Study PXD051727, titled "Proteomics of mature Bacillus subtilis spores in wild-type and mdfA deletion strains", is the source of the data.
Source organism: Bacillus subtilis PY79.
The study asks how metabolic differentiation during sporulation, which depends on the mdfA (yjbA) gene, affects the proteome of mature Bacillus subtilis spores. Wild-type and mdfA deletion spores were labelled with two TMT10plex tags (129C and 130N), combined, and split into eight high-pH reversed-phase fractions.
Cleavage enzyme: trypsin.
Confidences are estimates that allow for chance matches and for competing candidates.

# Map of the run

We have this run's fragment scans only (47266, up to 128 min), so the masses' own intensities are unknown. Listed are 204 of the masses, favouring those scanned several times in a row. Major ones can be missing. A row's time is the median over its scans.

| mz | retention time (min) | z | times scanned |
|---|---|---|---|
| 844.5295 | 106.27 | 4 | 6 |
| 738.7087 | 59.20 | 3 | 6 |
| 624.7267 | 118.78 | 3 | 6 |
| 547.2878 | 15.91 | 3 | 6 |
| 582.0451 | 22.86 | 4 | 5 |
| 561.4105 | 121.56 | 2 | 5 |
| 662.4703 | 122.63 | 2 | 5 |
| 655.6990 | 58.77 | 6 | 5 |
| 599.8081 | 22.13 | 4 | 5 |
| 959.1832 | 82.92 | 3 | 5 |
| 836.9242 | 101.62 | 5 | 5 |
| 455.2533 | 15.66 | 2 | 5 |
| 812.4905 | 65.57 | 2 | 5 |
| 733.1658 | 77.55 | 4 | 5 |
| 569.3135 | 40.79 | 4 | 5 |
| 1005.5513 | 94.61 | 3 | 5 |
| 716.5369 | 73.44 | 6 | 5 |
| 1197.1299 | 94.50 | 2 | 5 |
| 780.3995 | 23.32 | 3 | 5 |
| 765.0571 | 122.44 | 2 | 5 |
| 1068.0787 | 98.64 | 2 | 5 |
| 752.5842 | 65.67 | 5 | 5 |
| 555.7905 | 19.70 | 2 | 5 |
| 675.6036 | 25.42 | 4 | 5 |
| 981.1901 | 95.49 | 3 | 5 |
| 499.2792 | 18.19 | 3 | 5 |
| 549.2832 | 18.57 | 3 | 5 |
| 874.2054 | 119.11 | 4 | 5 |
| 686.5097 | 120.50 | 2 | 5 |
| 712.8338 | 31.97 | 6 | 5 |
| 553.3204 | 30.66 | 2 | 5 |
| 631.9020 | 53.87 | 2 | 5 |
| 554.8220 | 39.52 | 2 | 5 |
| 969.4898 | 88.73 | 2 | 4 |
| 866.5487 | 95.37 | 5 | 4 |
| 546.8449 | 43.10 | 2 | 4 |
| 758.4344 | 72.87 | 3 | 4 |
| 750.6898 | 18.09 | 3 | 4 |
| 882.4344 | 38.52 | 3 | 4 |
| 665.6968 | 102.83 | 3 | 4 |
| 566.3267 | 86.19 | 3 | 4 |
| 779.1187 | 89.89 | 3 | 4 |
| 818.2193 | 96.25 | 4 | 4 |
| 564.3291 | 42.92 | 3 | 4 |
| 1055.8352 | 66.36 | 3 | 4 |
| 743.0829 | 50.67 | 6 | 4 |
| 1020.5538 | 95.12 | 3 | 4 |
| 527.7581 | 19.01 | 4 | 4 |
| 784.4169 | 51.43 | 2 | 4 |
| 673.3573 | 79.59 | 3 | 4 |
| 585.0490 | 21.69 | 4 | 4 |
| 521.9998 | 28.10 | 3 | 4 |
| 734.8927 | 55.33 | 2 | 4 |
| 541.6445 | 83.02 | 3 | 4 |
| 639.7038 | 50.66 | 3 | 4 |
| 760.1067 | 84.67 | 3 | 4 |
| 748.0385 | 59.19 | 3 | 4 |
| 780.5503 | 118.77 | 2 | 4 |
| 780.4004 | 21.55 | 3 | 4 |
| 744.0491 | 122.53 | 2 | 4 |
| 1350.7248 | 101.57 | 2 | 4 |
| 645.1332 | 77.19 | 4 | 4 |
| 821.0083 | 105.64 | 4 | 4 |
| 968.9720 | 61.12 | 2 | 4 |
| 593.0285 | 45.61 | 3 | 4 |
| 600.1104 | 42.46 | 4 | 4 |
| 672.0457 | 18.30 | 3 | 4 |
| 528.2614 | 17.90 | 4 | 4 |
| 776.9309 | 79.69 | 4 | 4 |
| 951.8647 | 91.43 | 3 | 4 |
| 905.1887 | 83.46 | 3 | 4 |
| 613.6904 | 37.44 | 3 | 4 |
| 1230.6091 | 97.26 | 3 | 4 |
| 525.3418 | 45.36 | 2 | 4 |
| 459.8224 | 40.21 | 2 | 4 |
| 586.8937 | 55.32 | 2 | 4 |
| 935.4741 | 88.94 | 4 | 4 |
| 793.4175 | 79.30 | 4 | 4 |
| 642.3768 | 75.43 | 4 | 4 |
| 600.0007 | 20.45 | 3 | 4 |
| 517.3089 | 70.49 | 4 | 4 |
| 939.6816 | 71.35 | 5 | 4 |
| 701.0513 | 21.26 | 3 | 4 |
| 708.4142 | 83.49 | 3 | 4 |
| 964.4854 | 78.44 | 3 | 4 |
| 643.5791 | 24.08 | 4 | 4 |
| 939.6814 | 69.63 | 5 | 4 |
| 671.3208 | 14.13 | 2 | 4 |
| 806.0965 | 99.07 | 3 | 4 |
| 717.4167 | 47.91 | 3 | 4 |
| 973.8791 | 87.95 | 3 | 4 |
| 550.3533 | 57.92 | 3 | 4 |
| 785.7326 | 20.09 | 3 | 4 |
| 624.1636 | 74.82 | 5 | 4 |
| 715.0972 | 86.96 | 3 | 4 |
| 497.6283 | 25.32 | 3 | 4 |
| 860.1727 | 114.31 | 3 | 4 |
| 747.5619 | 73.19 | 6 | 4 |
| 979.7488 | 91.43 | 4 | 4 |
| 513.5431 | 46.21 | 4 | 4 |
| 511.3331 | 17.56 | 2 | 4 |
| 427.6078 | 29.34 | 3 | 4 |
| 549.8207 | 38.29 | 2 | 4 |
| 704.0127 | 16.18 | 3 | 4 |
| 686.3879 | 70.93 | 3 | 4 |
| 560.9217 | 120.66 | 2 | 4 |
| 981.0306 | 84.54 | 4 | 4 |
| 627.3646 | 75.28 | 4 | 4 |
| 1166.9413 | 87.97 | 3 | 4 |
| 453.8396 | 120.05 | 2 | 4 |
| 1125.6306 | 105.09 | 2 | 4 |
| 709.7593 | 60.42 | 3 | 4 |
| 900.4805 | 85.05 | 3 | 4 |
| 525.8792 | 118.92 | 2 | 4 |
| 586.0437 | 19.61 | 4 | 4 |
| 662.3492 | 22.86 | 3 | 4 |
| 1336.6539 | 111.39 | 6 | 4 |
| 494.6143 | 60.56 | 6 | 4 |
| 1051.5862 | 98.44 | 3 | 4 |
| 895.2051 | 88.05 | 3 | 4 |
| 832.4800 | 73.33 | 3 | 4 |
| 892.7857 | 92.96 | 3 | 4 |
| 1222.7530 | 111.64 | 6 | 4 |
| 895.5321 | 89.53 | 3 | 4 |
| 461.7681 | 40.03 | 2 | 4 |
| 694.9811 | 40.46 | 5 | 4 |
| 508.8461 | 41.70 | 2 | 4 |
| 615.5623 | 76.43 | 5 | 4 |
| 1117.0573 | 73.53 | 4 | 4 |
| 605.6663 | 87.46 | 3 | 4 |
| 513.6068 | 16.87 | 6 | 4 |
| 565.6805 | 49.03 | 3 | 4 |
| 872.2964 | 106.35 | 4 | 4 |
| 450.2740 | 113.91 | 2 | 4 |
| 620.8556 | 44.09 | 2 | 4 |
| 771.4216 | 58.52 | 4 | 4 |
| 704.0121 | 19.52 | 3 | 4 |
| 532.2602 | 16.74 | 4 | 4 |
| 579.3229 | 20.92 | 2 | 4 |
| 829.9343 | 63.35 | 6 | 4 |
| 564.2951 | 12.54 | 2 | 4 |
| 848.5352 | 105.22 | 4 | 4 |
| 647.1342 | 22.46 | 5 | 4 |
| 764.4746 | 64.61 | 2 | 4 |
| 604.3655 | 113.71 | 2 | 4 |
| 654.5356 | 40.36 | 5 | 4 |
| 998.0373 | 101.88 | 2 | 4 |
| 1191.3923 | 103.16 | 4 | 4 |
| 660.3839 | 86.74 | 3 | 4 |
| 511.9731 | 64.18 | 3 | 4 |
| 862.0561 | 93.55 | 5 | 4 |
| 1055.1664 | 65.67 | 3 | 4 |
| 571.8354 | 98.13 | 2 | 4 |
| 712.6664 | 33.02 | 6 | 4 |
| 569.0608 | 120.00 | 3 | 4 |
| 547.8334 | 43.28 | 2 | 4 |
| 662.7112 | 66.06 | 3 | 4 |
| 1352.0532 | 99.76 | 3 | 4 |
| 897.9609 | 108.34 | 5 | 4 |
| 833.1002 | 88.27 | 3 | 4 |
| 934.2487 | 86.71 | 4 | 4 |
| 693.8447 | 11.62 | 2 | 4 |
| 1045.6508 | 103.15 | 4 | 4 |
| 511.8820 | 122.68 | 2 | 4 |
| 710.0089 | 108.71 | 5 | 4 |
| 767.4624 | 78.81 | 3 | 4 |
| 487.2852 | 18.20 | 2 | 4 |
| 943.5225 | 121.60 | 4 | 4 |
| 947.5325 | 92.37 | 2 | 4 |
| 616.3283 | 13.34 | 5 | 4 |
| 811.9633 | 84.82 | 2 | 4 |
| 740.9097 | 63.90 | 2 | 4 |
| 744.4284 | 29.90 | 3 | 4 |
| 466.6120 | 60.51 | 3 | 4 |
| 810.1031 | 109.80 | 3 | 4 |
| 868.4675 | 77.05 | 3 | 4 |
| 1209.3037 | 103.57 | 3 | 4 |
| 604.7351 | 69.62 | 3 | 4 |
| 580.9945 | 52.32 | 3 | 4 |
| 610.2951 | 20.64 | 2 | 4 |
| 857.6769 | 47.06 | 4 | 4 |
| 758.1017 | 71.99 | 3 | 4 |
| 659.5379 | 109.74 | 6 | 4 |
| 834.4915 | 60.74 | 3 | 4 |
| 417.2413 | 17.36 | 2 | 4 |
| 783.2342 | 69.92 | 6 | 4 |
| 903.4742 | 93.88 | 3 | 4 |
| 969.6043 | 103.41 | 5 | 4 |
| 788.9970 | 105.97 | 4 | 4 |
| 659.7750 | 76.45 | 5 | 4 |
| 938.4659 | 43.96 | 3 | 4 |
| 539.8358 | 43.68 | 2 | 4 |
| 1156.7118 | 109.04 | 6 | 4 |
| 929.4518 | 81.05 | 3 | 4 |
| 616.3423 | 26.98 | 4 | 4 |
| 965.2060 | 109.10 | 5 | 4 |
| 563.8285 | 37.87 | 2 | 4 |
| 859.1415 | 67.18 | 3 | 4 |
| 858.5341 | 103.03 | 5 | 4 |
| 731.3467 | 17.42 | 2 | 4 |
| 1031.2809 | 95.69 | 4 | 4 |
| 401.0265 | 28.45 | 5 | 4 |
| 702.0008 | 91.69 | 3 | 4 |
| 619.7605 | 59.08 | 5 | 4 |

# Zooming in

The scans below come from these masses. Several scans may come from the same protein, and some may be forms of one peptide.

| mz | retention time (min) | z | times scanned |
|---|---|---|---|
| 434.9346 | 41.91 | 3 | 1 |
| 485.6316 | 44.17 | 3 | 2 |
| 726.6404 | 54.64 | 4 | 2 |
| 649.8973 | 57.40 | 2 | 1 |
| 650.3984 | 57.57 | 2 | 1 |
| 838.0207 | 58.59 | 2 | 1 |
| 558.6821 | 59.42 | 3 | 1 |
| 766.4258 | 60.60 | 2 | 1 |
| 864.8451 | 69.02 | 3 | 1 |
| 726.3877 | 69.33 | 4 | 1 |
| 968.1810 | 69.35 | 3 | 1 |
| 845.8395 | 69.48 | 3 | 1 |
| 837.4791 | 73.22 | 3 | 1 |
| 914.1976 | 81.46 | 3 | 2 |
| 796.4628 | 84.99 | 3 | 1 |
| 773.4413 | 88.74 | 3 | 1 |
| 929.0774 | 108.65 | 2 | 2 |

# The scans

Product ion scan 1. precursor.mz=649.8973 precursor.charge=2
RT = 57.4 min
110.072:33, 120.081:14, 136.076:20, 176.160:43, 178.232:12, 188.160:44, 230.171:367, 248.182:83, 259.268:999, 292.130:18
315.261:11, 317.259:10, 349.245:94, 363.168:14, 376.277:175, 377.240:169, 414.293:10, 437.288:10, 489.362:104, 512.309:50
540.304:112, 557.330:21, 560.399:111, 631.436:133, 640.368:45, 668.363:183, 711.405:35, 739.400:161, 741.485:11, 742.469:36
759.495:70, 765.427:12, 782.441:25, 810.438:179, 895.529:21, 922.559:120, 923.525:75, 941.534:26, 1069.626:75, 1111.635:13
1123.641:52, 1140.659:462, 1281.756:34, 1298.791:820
Potential peptides:
  (tmt)-FYQAALK(tmt) - 0.99
From: Octanoyl-[GcvH]:protein N-octanoyltransferase (lipL, P39648)
Peak annotations: 120.08 immonium F | 136.08 immonium Y | 230.17 whole tag | 349.25 a1 | 363.17 internal YQA | 376.28 y1 | 377.24 b1 | 489.36 y2 | 512.31 a2 | 540.30 b2 | 560.40 y3 | 631.44 y4 | 640.37 a3 | 668.36 b3 | 711.41 a4 | 739.40 b4 | 742.47 y5-NH3 | 759.50 y5 | 782.44 a5 | 810.44 b5 | 895.53 a6 | 922.56 y6 | 923.53 b6 | 1298.79 parent

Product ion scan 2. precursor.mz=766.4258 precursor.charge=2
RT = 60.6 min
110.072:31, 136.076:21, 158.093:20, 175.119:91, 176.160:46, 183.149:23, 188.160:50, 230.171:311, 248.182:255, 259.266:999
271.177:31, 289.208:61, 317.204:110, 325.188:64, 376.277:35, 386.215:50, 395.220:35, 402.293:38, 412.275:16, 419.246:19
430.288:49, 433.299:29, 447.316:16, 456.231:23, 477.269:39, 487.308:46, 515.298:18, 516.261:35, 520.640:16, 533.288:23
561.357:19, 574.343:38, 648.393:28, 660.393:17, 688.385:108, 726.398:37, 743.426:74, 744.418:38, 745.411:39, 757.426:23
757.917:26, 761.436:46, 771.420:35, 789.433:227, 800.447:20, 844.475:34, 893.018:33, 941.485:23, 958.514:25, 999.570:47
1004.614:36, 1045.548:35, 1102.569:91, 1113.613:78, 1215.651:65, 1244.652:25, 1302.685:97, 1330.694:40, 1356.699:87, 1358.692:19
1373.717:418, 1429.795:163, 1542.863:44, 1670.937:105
Potential peptides:
  (tmt)-SLGSNTPINMIR - 0.99
From: Small ribosomal subunit protein uS5 (rpsE, P21467)
Peak annotations: 158.09 y1-NH3 | 175.12 y1 | 230.17 whole tag | 271.18 y2-NH3 | 289.21 a1 | 317.20 b1 | 325.19 internal PIN | 402.29 a2 | 412.28 b2-H2O | 419.25 y3 | 430.29 b2 | 456.23 internal PINM | 487.31 b3 | 516.26 y4-NH3 | 533.29 y4 | 574.34 b4 | 660.39 a5 | 688.39 b5 | 726.40 y6-NH3 | 743.43 y6 | 757.43 parent-H2O++ | 757.92 parent-NH3++ | 761.44 a6 | 771.42 b6-H2O | 789.43 b6 | 844.48 y7 | 941.49 y8-NH3 | 958.51 y8 | 999.57 b8 | 1045.55 y9 | 1102.57 y10 | 1113.61 b9 | 1215.65 y11 | 1244.65 b10

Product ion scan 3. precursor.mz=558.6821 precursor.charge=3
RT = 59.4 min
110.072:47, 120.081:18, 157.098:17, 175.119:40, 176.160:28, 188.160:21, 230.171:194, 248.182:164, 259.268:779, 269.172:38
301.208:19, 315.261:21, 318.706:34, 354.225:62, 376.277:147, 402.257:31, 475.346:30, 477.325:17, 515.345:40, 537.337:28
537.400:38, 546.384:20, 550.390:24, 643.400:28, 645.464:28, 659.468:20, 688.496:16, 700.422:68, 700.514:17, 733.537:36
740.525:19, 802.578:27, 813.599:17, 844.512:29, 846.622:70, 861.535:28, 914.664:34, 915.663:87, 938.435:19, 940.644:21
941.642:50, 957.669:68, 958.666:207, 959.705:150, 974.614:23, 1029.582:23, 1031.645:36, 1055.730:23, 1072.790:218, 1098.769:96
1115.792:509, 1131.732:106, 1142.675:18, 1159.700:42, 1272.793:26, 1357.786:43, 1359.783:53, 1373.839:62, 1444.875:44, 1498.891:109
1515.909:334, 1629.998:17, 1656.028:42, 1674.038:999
Potential peptides:
  (tmt)-ATLQGLSELK(tmt)R - 0.90
From: Small ribosomal subunit protein uS5 (rpsE, P21467)
Peak annotations: 175.12 y1 | 230.17 whole tag | 301.21 b1 | 402.26 b2 | 515.35 b3 | 643.40 b4 | 645.46 y3 | 700.42 b5 | 844.51 y5-NH3 | 861.54 y5 | 1029.58 b8 | 1031.65 y7 | 1142.68 b9 | 1159.70 y8 | 1272.79 y9 | 1373.84 y10 | 1674.04 parent

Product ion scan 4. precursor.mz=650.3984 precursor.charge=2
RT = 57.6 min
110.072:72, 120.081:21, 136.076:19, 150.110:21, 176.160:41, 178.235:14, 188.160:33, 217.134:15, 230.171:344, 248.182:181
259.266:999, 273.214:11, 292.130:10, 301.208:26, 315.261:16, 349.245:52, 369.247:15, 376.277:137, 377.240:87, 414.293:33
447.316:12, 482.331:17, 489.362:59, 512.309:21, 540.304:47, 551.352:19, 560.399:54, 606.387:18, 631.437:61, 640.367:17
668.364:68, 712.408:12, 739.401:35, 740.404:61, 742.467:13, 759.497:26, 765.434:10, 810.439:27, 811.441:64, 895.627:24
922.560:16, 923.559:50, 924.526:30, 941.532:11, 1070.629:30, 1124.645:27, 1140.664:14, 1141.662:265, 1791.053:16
Potential peptides:
  (tmt)-FYQAALK(tmt) with an M+1 precursor - 0.99
From: Octanoyl-[GcvH]:protein N-octanoyltransferase (lipL, P39648)
Peak annotations: 120.08 immonium F | 136.08 immonium Y | 230.17 whole tag | 349.25 a1 | 376.28 y1 | 377.24 b1 | 489.36 y2 | 512.31 a2 | 540.30 b2 | 560.40 y3 | 631.44 y4 | 640.37 a3 | 668.36 b3 | 739.40 b4 | 740.40 b4 isotope | 742.47 y5-NH3 | 759.50 y5 | 810.44 b5 | 811.44 b5 isotope | 922.56 y6 | 923.56 y6 isotope

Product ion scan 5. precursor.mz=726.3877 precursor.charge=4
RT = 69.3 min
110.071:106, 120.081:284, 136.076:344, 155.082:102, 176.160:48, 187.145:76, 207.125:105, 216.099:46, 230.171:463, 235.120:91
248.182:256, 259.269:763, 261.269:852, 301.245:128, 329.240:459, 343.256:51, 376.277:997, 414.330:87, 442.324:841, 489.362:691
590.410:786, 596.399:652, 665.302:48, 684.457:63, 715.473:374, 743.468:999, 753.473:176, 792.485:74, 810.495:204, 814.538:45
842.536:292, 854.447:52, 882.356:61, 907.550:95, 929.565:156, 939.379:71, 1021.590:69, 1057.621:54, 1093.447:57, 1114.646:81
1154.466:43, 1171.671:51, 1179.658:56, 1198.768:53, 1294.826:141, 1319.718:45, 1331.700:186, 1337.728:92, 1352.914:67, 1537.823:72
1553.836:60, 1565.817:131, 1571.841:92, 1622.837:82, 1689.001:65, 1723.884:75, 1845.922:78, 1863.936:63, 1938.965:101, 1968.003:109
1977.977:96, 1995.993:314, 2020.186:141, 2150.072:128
Potential peptides:
  (tmt)-VIPGFVSQGGC(cam)PHGTGTGGPGYTIK(tmt) - 0.99
From: Peptidyl-prolyl cis-trans isomerase B (ppiB, P35137)
Peak annotations: 110.07 immonium H | 120.08 immonium F | 136.08 immonium Y | 155.08 internal PG | 207.13 internal PH-CO | 216.10 internal SQ | 230.17 whole tag | 235.12 internal PH | 301.25 a1 | 329.24 b1 | 376.28 y1 | 414.33 a2 | 442.32 b2 | 489.36 y2 | 590.41 y3 | 596.40 b4 | 715.47 a5 | 743.47 b5 | 753.47 y4 | 792.49 y5-H2O | 810.50 y5 | 814.54 a6 | 842.54 b6 | 907.55 y6 | 929.57 b7 | 1021.59 y8 | 1057.62 b8 | 1114.65 b9 | 1171.67 b10 | 1179.66 y10 | 1319.72 y12-H2O | 1331.70 b11 | 1337.73 y12 | 1537.82 a13 | 1553.84 y14-H2O | 1565.82 b13 | 1571.84 y14 | 1622.84 b14 | 1723.88 b15 | 1845.92 y17 | 1863.94 b17-H2O | 1938.97 b18 | 1968.00 a19 | 1977.98 b19-H2O | 1995.99 b19 | 2150.07 b21

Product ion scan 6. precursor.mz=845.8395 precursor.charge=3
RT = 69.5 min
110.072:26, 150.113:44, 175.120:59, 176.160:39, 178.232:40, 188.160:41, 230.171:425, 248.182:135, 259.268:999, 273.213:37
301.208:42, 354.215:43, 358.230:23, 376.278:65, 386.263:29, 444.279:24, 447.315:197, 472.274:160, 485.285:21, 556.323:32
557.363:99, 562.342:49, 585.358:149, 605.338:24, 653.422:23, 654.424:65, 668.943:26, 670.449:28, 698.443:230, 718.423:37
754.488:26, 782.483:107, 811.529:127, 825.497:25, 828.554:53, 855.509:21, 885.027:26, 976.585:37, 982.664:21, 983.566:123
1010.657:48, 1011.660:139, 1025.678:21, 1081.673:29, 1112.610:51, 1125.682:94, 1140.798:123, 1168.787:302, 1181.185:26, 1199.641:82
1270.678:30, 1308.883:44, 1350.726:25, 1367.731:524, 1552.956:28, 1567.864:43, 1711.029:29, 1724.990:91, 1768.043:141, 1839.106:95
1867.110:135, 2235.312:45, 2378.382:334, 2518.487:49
Potential peptides:
  (tmt)-AGNILLK(tmt)PASEGTGVIAGGPVR - 0.99
From: Small ribosomal subunit protein uS5 (rpsE, P21467)
Peak annotations: 175.12 y1 | 230.17 whole tag | 273.21 a1 | 301.21 b1 | 354.22 y3-NH3 | 358.23 b2 | 444.28 a3 | 472.27 b3 | 485.29 y5 | 556.32 y6 | 557.36 a4 | 585.36 b4 | 668.94 b9++ | 670.45 a5 | 698.44 b5 | 811.53 b6 | 825.50 y9 | 983.57 y11 | 1112.61 y12 | 1140.80 a7 | 1168.79 b7 | 1199.64 y13 | 1270.68 y14 | 1367.73 y15 | 1552.96 b11 | 1711.03 b13 | 1724.99 y16 | 1768.04 b14 | 1839.11 a15 | 1867.11 b15 | 2235.31 y21

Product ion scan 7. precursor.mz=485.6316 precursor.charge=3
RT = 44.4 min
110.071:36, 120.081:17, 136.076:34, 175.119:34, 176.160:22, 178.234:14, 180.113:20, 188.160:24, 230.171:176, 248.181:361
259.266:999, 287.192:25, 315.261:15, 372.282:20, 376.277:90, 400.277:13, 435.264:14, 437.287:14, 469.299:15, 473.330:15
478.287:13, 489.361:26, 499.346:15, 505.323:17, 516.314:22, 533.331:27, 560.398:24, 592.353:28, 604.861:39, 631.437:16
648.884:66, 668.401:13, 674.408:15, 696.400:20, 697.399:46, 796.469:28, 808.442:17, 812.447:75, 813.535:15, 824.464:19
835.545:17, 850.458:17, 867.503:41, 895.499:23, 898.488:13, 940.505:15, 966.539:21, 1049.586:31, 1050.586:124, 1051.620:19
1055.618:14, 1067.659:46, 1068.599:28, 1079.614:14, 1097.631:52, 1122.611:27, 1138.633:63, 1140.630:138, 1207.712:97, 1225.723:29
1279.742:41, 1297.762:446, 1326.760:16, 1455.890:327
Compared with scan 1, this peptide measures about 156.09 Da heavier. Shared peaks include scan 1's y1, y2, y3 and y4. Shifted by that mass: that scan's b2 to 696.40 (b3 here), b3 to 824.46 (b4 here), b4 to 895.50 (b5 here), b5 to 966.54 (b6 here), b6 to 1079.61 (b7 here).
Potential peptides:
  (tmt)-RFYQAALK(tmt) - 0.90
From: Octanoyl-[GcvH]:protein N-octanoyltransferase (lipL, P39648)
Peak annotations: 120.08 immonium F | 136.08 immonium Y | 230.17 whole tag | 376.28 y1 | 489.36 y2 | 516.31 b2-NH3 | 560.40 y3 | 631.44 y4 | 696.40 b3 | 796.47 a4 | 824.46 b4 | 867.50 a5 | 895.50 b5 | 966.54 b6 | 1079.61 b7

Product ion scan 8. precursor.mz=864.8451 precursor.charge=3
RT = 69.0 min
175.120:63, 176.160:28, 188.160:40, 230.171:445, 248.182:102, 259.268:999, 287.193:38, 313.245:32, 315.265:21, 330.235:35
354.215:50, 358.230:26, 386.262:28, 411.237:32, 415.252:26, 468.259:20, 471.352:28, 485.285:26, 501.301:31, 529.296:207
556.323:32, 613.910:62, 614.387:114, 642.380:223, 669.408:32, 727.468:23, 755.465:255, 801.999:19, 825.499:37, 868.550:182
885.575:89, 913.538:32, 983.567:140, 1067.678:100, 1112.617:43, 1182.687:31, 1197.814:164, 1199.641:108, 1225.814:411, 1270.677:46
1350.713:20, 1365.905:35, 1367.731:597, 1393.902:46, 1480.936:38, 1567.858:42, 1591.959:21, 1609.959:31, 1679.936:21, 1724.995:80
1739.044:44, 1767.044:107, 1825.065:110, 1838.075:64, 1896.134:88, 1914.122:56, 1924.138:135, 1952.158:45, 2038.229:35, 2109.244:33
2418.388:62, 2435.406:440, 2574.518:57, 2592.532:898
Compared with scan 6, this peptide measures about 57.02 Da heavier. Recurring here: that scan's y6, y9, y11, y12, y13, y14, y15 and y16. Moved by the same mass: that scan's b1 to 358.23 (b2 here), b2 to 415.25 (b3 here), b3 to 529.30 (b4 here), b4 to 642.38 (b5 here), b5 to 755.47 (b6 here).
Potential peptides:
  (tmt)-GAGNILLK(tmt)PASEGTGVIAGGPVR - 0.99
From: Small ribosomal subunit protein uS5 (rpsE, P21467)
Peak annotations: 175.12 y1 | 230.17 whole tag | 287.19 b1 | 330.24 a2 | 354.22 y3-NH3 | 358.23 b2 | 411.24 y4-NH3 | 415.25 b3 | 468.26 y5-NH3 | 471.35 internal LK(tmt) | 485.29 y5 | 501.30 a4 | 529.30 b4 | 556.32 y6 | 614.39 a5 | 642.38 b5 | 669.41 y7 | 727.47 a6 | 755.47 b6 | 825.50 y9 | 868.55 b7 | 983.57 y11 | 1112.62 y12 | 1197.81 a8 | 1199.64 y13 | 1225.81 b8 | 1270.68 y14 | 1350.71 y15-NH3 | 1365.91 a10 | 1367.73 y15 | 1393.90 b10 | 1480.94 b11 | 1591.96 b12-H2O | 1725.00 y16 | 1825.07 b15 | 1838.08 y17 | 1896.13 a16 | 1924.14 b16 | 2592.53 parent

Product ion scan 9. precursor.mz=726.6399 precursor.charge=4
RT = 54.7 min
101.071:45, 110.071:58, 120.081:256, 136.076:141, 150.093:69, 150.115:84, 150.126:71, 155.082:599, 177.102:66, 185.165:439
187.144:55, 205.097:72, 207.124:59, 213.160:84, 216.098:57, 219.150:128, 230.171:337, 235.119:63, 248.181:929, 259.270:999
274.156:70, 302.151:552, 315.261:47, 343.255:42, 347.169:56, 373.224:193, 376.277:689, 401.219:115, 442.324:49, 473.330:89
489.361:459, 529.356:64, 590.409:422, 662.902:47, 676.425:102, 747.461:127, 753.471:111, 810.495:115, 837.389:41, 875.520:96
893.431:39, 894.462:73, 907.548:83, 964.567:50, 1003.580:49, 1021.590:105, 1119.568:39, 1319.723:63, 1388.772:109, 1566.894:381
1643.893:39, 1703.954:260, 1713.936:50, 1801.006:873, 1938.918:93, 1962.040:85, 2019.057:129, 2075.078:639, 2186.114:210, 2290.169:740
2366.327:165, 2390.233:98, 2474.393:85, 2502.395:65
Potential peptides:
  (tmt)-VIPGFVSQGGC(cam)PHGTGTGGPGYTIK(tmt) with an M+1 precursor - 0.90
From: Peptidyl-prolyl cis-trans isomerase B (ppiB, P35137)
Peak annotations: 101.07 immonium Q | 110.07 immonium H | 120.08 immonium F | 136.08 immonium Y | 216.10 internal GTG | 230.17 whole tag | 302.15 internal PGF | 376.28 y1 | 401.22 internal PGFV | 442.32 b2 | 489.36 y2 | 590.41 y3 | 753.47 y4 | 810.50 y5 | 907.55 y6 | 964.57 y7 | 1003.58 y8-H2O | 1021.59 y8 | 1319.72 y12-H2O

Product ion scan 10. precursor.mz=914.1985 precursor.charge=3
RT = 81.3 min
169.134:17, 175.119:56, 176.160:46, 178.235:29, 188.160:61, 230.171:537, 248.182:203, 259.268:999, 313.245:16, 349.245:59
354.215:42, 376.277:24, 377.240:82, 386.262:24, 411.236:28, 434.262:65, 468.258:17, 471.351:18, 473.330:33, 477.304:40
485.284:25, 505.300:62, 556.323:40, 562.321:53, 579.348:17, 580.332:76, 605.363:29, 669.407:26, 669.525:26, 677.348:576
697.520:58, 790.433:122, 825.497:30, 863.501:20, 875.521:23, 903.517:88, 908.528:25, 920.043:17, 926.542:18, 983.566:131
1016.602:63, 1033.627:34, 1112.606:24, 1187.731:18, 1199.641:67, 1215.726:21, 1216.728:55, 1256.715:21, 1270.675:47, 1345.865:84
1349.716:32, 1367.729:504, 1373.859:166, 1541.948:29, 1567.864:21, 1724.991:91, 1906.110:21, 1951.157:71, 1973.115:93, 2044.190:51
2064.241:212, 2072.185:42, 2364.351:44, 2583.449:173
Relative to scan 8, this peptide measures about 148.06 Da heavier. Shared peaks include scan 8's y7, y9, y11, y12, y13, y14, y15 and y16. Shifted by that mass: that scan's b4 to 677.35 (b5 here), b5 to 790.43 (b6 here), b6 to 903.52 (b7 here), b7 to 1016.60 (b8 here), b8 to 1373.86 (b9 here).
Potential peptides:
  (tmt)-FGAGN(deam)ILLK(tmt)PASEGTGVIAGGPVR - 0.99
From: Small ribosomal subunit protein uS5 (rpsE, P21467)
Peak annotations: 175.12 y1 | 230.17 whole tag | 349.25 a1 | 354.22 y3-NH3 | 377.24 b1 | 411.24 y4-NH3 | 434.26 b2 | 468.26 y5-NH3 | 471.35 internal LK(tmt) | 477.30 a3 | 485.28 y5 | 505.30 b3 | 556.32 y6 | 562.32 b4 | 669.41 y7 | 677.35 b5 | 697.52 internal ILLK(tmt) | 790.43 b6 | 825.50 y9 | 875.52 a7 | 903.52 b7 | 908.53 parent-NH3+++ | 926.54 y10 | 983.57 y11 | 1016.60 b8 | 1112.61 y12 | 1199.64 y13 | 1270.68 y14 | 1345.87 a9 | 1349.72 y15-H2O | 1367.73 y15 | 1373.86 b9 | 1541.95 b11 | 1724.99 y16 | 1951.16 y18 | 1973.12 b16 | 2044.19 a17 | 2064.24 y19 | 2072.19 b17 | 2364.35 y23

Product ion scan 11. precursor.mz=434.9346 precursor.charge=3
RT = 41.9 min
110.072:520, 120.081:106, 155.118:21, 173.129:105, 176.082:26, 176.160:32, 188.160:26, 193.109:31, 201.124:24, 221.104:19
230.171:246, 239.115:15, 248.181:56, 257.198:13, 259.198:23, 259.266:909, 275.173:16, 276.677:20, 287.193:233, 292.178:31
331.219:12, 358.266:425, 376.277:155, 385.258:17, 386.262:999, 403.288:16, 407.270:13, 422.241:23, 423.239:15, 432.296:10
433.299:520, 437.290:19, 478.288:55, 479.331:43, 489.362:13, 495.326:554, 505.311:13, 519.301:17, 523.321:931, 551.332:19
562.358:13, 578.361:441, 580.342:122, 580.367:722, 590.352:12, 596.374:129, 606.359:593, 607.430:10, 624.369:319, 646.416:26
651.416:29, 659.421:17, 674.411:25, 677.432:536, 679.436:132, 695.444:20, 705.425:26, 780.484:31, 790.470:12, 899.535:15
Potential peptides:
  (tmt)-GVHTVFGK(tmt) - 0.99
From: Peptidyl-prolyl cis-trans isomerase B (ppiB, P35137)
Peak annotations: 110.07 immonium H | 120.08 immonium F | 173.13 internal TV-CO | 201.12 internal TV | 221.10 internal HT-H2O | 230.17 whole tag | 239.12 internal HT | 259.20 a1 | 287.19 b1 | 358.27 a2 | 376.28 y1 | 386.26 b2 | 433.30 y2 | 495.33 a3 | 505.31 b3-H2O | 523.32 b3 | 562.36 y3-H2O | 580.37 y3 | 596.37 a4 | 606.36 b4-H2O | 624.37 b4 | 679.44 y4 | 705.43 b5-H2O | 780.48 y5 | 899.54 y6-H2O

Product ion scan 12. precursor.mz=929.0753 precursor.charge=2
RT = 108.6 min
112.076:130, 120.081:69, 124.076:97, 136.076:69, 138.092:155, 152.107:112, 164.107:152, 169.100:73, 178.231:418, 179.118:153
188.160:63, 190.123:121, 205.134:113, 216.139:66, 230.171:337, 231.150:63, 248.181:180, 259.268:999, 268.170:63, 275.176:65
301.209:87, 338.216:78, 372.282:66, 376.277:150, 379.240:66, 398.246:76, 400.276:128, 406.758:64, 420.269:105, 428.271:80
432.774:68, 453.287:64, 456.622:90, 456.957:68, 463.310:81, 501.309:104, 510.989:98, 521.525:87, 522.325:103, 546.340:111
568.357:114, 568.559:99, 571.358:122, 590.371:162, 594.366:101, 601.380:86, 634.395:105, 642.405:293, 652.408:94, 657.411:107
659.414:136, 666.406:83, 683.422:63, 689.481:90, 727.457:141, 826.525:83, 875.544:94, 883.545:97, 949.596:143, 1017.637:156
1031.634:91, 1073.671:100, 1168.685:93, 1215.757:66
Potential peptides:
  (tmt)-AVLELAGVADILSK(tmt) - 0.99
From: Small ribosomal subunit protein uS5 (rpsE, P21467)
Peak annotations: 230.17 whole tag | 301.21 b1 | 372.28 a2 | 376.28 y1 | 400.28 b2 | 463.31 y2 | 642.41 b4 | 689.48 y4 | 826.53 b6 | 875.54 y6 | 883.55 b7 | 1031.63 y8 | 1168.69 b10 | 1215.76 y10

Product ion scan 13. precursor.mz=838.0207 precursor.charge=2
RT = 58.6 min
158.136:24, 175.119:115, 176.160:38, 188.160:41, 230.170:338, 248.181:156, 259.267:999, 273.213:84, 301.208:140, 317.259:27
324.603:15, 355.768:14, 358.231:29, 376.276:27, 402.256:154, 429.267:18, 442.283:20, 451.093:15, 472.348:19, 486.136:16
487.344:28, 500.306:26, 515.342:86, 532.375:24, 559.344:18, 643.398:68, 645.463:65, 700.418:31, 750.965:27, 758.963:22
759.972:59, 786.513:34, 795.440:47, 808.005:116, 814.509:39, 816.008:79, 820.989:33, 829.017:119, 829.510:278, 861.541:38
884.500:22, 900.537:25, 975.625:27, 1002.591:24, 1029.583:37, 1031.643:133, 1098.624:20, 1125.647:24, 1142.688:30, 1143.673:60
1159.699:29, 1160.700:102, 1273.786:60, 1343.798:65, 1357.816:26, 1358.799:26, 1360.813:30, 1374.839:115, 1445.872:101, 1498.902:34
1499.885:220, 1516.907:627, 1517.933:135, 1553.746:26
Potential peptides:
  (tmt)-ATLQGLSELK(tmt)R with an M+1 precursor - 0.99
From: Small ribosomal subunit protein uS5 (rpsE, P21467)
Peak annotations: 175.12 y1 | 230.17 whole tag | 273.21 a1 | 301.21 b1 | 402.26 b2 | 487.34 a3 | 515.34 b3 | 532.38 y2 | 643.40 b4 | 645.46 y3 | 700.42 b5 | 829.02 parent-NH3++ | 861.54 y5 | 900.54 b7 | 1029.58 b8 | 1031.64 y7 | 1125.65 b9-NH3 | 1142.69 y8-NH3 | 1159.70 y8 | 1160.70 y8 isotope

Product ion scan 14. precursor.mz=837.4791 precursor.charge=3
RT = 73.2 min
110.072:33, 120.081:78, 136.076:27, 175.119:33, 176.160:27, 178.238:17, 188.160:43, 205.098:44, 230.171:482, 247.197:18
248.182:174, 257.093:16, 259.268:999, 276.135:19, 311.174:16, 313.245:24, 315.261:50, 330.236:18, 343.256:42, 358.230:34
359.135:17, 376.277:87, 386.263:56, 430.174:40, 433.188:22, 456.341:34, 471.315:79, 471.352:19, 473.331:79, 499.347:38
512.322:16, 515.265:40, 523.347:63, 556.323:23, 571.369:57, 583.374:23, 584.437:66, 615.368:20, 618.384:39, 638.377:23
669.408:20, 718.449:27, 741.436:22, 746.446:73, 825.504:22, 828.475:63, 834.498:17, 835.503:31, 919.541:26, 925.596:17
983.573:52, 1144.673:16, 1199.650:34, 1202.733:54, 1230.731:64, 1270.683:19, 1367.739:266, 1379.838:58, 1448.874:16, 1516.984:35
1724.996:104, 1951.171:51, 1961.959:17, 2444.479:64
Compared with scan 6, this peptide measures about 25.08 Da lighter. Recurring here: scan 6's y1, y6, y9, y11, y13, y14, y15 and y16. Shifted by that mass: that scan's b1 to 276.14 (b3 here).
Potential peptides:
  FGAGNILLK(tmt)PASEGTGVIAGGPVR - 0.99
From: Small ribosomal subunit protein uS5 (rpsE, P21467)
Peak annotations: 120.08 immonium F | 175.12 y1 | 205.10 b2 | 230.17 whole tag | 276.14 b3 | 311.17 internal GGPV | 430.17 b5-NH3 | 556.32 y6 | 584.44 internal LLK(tmt) | 669.41 y7 | 825.50 y9 | 919.54 y17++ | 983.57 y11 | 1144.67 y22-H2O++ | 1199.65 y13 | 1270.68 y14 | 1367.74 y15 | 1725.00 y16 | 1951.17 y18

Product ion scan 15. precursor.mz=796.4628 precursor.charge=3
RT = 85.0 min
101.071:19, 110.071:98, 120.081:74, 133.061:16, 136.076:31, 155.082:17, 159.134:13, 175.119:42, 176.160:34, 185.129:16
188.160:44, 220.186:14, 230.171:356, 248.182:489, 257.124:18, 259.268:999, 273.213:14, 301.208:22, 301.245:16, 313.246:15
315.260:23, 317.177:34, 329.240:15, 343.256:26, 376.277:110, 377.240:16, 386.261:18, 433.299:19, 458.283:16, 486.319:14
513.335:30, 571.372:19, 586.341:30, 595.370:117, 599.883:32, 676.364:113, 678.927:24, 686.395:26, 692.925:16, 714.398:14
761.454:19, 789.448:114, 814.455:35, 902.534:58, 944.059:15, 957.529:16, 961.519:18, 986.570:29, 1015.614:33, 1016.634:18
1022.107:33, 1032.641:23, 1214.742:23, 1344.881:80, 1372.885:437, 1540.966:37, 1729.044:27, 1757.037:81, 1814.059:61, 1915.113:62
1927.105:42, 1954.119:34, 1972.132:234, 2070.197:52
Potential peptides:
  (tmt)-FGAGNILLK(tmt)PASEGTGVIAGG - 0.99
From: Small ribosomal subunit protein uS5 (rpsE, P21467)
Peak annotations: 120.08 immonium F | 133.06 y2 | 230.17 whole tag | 377.24 b1 | 676.36 b5 | 761.45 a6 | 789.45 b6 | 902.53 b7 | 986.57 b16++ | 1015.61 b8 | 1344.88 a9 | 1372.89 b9 | 1540.97 b11 | 1729.04 a13 | 1757.04 b13 | 1814.06 b14 | 1915.11 b15 | 1954.12 y19 | 1972.13 b16

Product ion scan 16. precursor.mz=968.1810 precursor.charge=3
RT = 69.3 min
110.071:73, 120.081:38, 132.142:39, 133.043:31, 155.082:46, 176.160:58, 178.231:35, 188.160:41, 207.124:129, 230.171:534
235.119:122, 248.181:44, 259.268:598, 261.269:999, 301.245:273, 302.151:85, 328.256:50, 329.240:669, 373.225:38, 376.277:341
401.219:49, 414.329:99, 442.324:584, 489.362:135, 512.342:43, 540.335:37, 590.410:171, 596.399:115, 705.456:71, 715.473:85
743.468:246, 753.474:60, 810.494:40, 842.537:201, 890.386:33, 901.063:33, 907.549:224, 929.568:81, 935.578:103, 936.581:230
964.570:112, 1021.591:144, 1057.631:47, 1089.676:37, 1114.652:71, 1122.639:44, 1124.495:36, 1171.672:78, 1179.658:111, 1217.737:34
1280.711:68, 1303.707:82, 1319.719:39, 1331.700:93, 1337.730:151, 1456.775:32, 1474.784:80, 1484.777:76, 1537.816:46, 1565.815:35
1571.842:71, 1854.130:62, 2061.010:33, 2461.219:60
The same neutral mass as scan 5, at another charge and at about the same time. Recurring here: scan 5's y3, y4, y5, y6, y8, y10, y12 and y14.
Potential peptides:
  (tmt)-VIPGFVSQGGC(cam)PHGTGTGGPGYTIK(tmt) - 0.99
From: Peptidyl-prolyl cis-trans isomerase B (ppiB, P35137)
Peak annotations: 110.07 immonium H | 120.08 immonium F | 133.04 immonium C(cam) | 155.08 internal PG | 207.12 internal PH-CO | 230.17 whole tag | 235.12 internal PH | 301.25 a1 | 302.15 internal PGF | 329.24 b1 | 376.28 y1 | 401.22 internal PGFV | 414.33 a2 | 442.32 b2 | 489.36 y2 | 590.41 y3 | 596.40 b4 | 715.47 a5 | 743.47 b5 | 753.47 y4 | 810.49 y5 | 842.54 b6 | 907.55 y6 | 929.57 b7 | 964.57 y7 | 1021.59 y8 | 1057.63 b8 | 1114.65 b9 | 1122.64 y9 | 1171.67 b10 | 1179.66 y10 | 1280.71 y11 | 1303.71 a11 | 1319.72 y12-H2O | 1331.70 b11 | 1337.73 y12 | 1456.78 y13-H2O | 1474.78 y13 | 1537.82 a13 | 1565.82 b13 | 1571.84 y14 | 2061.01 y19 | 2461.22 y23

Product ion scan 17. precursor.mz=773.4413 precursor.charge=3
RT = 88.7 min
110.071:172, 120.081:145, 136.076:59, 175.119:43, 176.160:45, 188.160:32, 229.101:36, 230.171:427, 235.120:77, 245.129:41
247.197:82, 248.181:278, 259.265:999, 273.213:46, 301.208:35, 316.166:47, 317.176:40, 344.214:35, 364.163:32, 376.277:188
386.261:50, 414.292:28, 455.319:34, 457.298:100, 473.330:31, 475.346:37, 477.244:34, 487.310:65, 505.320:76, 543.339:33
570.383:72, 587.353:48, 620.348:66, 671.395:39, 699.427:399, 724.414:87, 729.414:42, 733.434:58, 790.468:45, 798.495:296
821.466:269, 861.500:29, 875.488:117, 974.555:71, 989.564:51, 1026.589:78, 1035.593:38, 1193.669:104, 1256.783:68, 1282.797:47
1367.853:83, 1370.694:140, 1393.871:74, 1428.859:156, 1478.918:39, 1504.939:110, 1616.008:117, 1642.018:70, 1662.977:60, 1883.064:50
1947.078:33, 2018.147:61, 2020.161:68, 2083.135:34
Potential peptides:
  (tmt)-NLIEVPMVGTTIPHEIIGR - 0.99
From: Small ribosomal subunit protein uS5 (rpsE, P21467)
Peak annotations: 110.07 immonium H | 175.12 y1 | 230.17 whole tag | 344.21 b1 | 364.16 internal PHE | 457.30 b2 | 477.24 internal IPHE | 570.38 b3 | 587.35 y5 | 699.43 b4 | 724.41 y6 | 798.50 b5 | 821.47 y7 | 1026.59 b7 | 1035.59 y9 | 1193.67 y11

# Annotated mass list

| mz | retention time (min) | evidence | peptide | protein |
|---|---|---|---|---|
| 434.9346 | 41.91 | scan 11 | (tmt)-GVHTVFGK(tmt) | ppiB |
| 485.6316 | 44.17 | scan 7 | (tmt)-RFYQAALK(tmt) | lipL |
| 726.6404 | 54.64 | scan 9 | (tmt)-VIPGFVSQGGC(cam)PHGTGTGGPGYTIK(tmt) with an M+1 precursor | ppiB |
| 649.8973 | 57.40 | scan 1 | (tmt)-FYQAALK(tmt) | lipL |
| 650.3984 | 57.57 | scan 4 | (tmt)-FYQAALK(tmt) with an M+1 precursor | lipL |
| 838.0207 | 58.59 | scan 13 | (tmt)-ATLQGLSELK(tmt)R with an M+1 precursor | rpsE |
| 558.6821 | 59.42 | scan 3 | (tmt)-ATLQGLSELK(tmt)R | rpsE |
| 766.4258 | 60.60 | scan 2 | (tmt)-SLGSNTPINMIR | rpsE |
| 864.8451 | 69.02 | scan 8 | (tmt)-GAGNILLK(tmt)PASEGTGVIAGGPVR | rpsE |
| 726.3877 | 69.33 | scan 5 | (tmt)-VIPGFVSQGGC(cam)PHGTGTGGPGYTIK(tmt) | ppiB |
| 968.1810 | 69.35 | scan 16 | (tmt)-VIPGFVSQGGC(cam)PHGTGTGGPGYTIK(tmt) | ppiB |
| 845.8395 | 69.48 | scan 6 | (tmt)-AGNILLK(tmt)PASEGTGVIAGGPVR | rpsE |
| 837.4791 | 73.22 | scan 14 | FGAGNILLK(tmt)PASEGTGVIAGGPVR | rpsE |
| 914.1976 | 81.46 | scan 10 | (tmt)-FGAGN(deam)ILLK(tmt)PASEGTGVIAGGPVR | rpsE |
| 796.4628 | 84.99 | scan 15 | (tmt)-FGAGNILLK(tmt)PASEGTGVIAGG | rpsE |
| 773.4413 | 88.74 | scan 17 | (tmt)-NLIEVPMVGTTIPHEIIGR | rpsE |
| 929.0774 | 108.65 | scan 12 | (tmt)-AVLELAGVADILSK(tmt) | rpsE |

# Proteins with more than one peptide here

- Scans 1, 4 and 7: 2 peptides of Octanoyl-[GcvH]:protein N-octanoyltransferase (lipL, P39648). These scans cover residues 196-203 of its 281 residues.
- Scans 2, 3, 6, 8, 10, 12, 13, 14, 15 and 17: 8 peptides of Small ribosomal subunit protein uS5 (rpsE, P21467). These scans cover residues 70-149 of its 166 residues.
- Scans 5, 9, 11 and 16: 2 peptides of Peptidyl-prolyl cis-trans isomerase B (ppiB, P35137). These scans cover residues 47-71 and 112-119 of its 143 residues.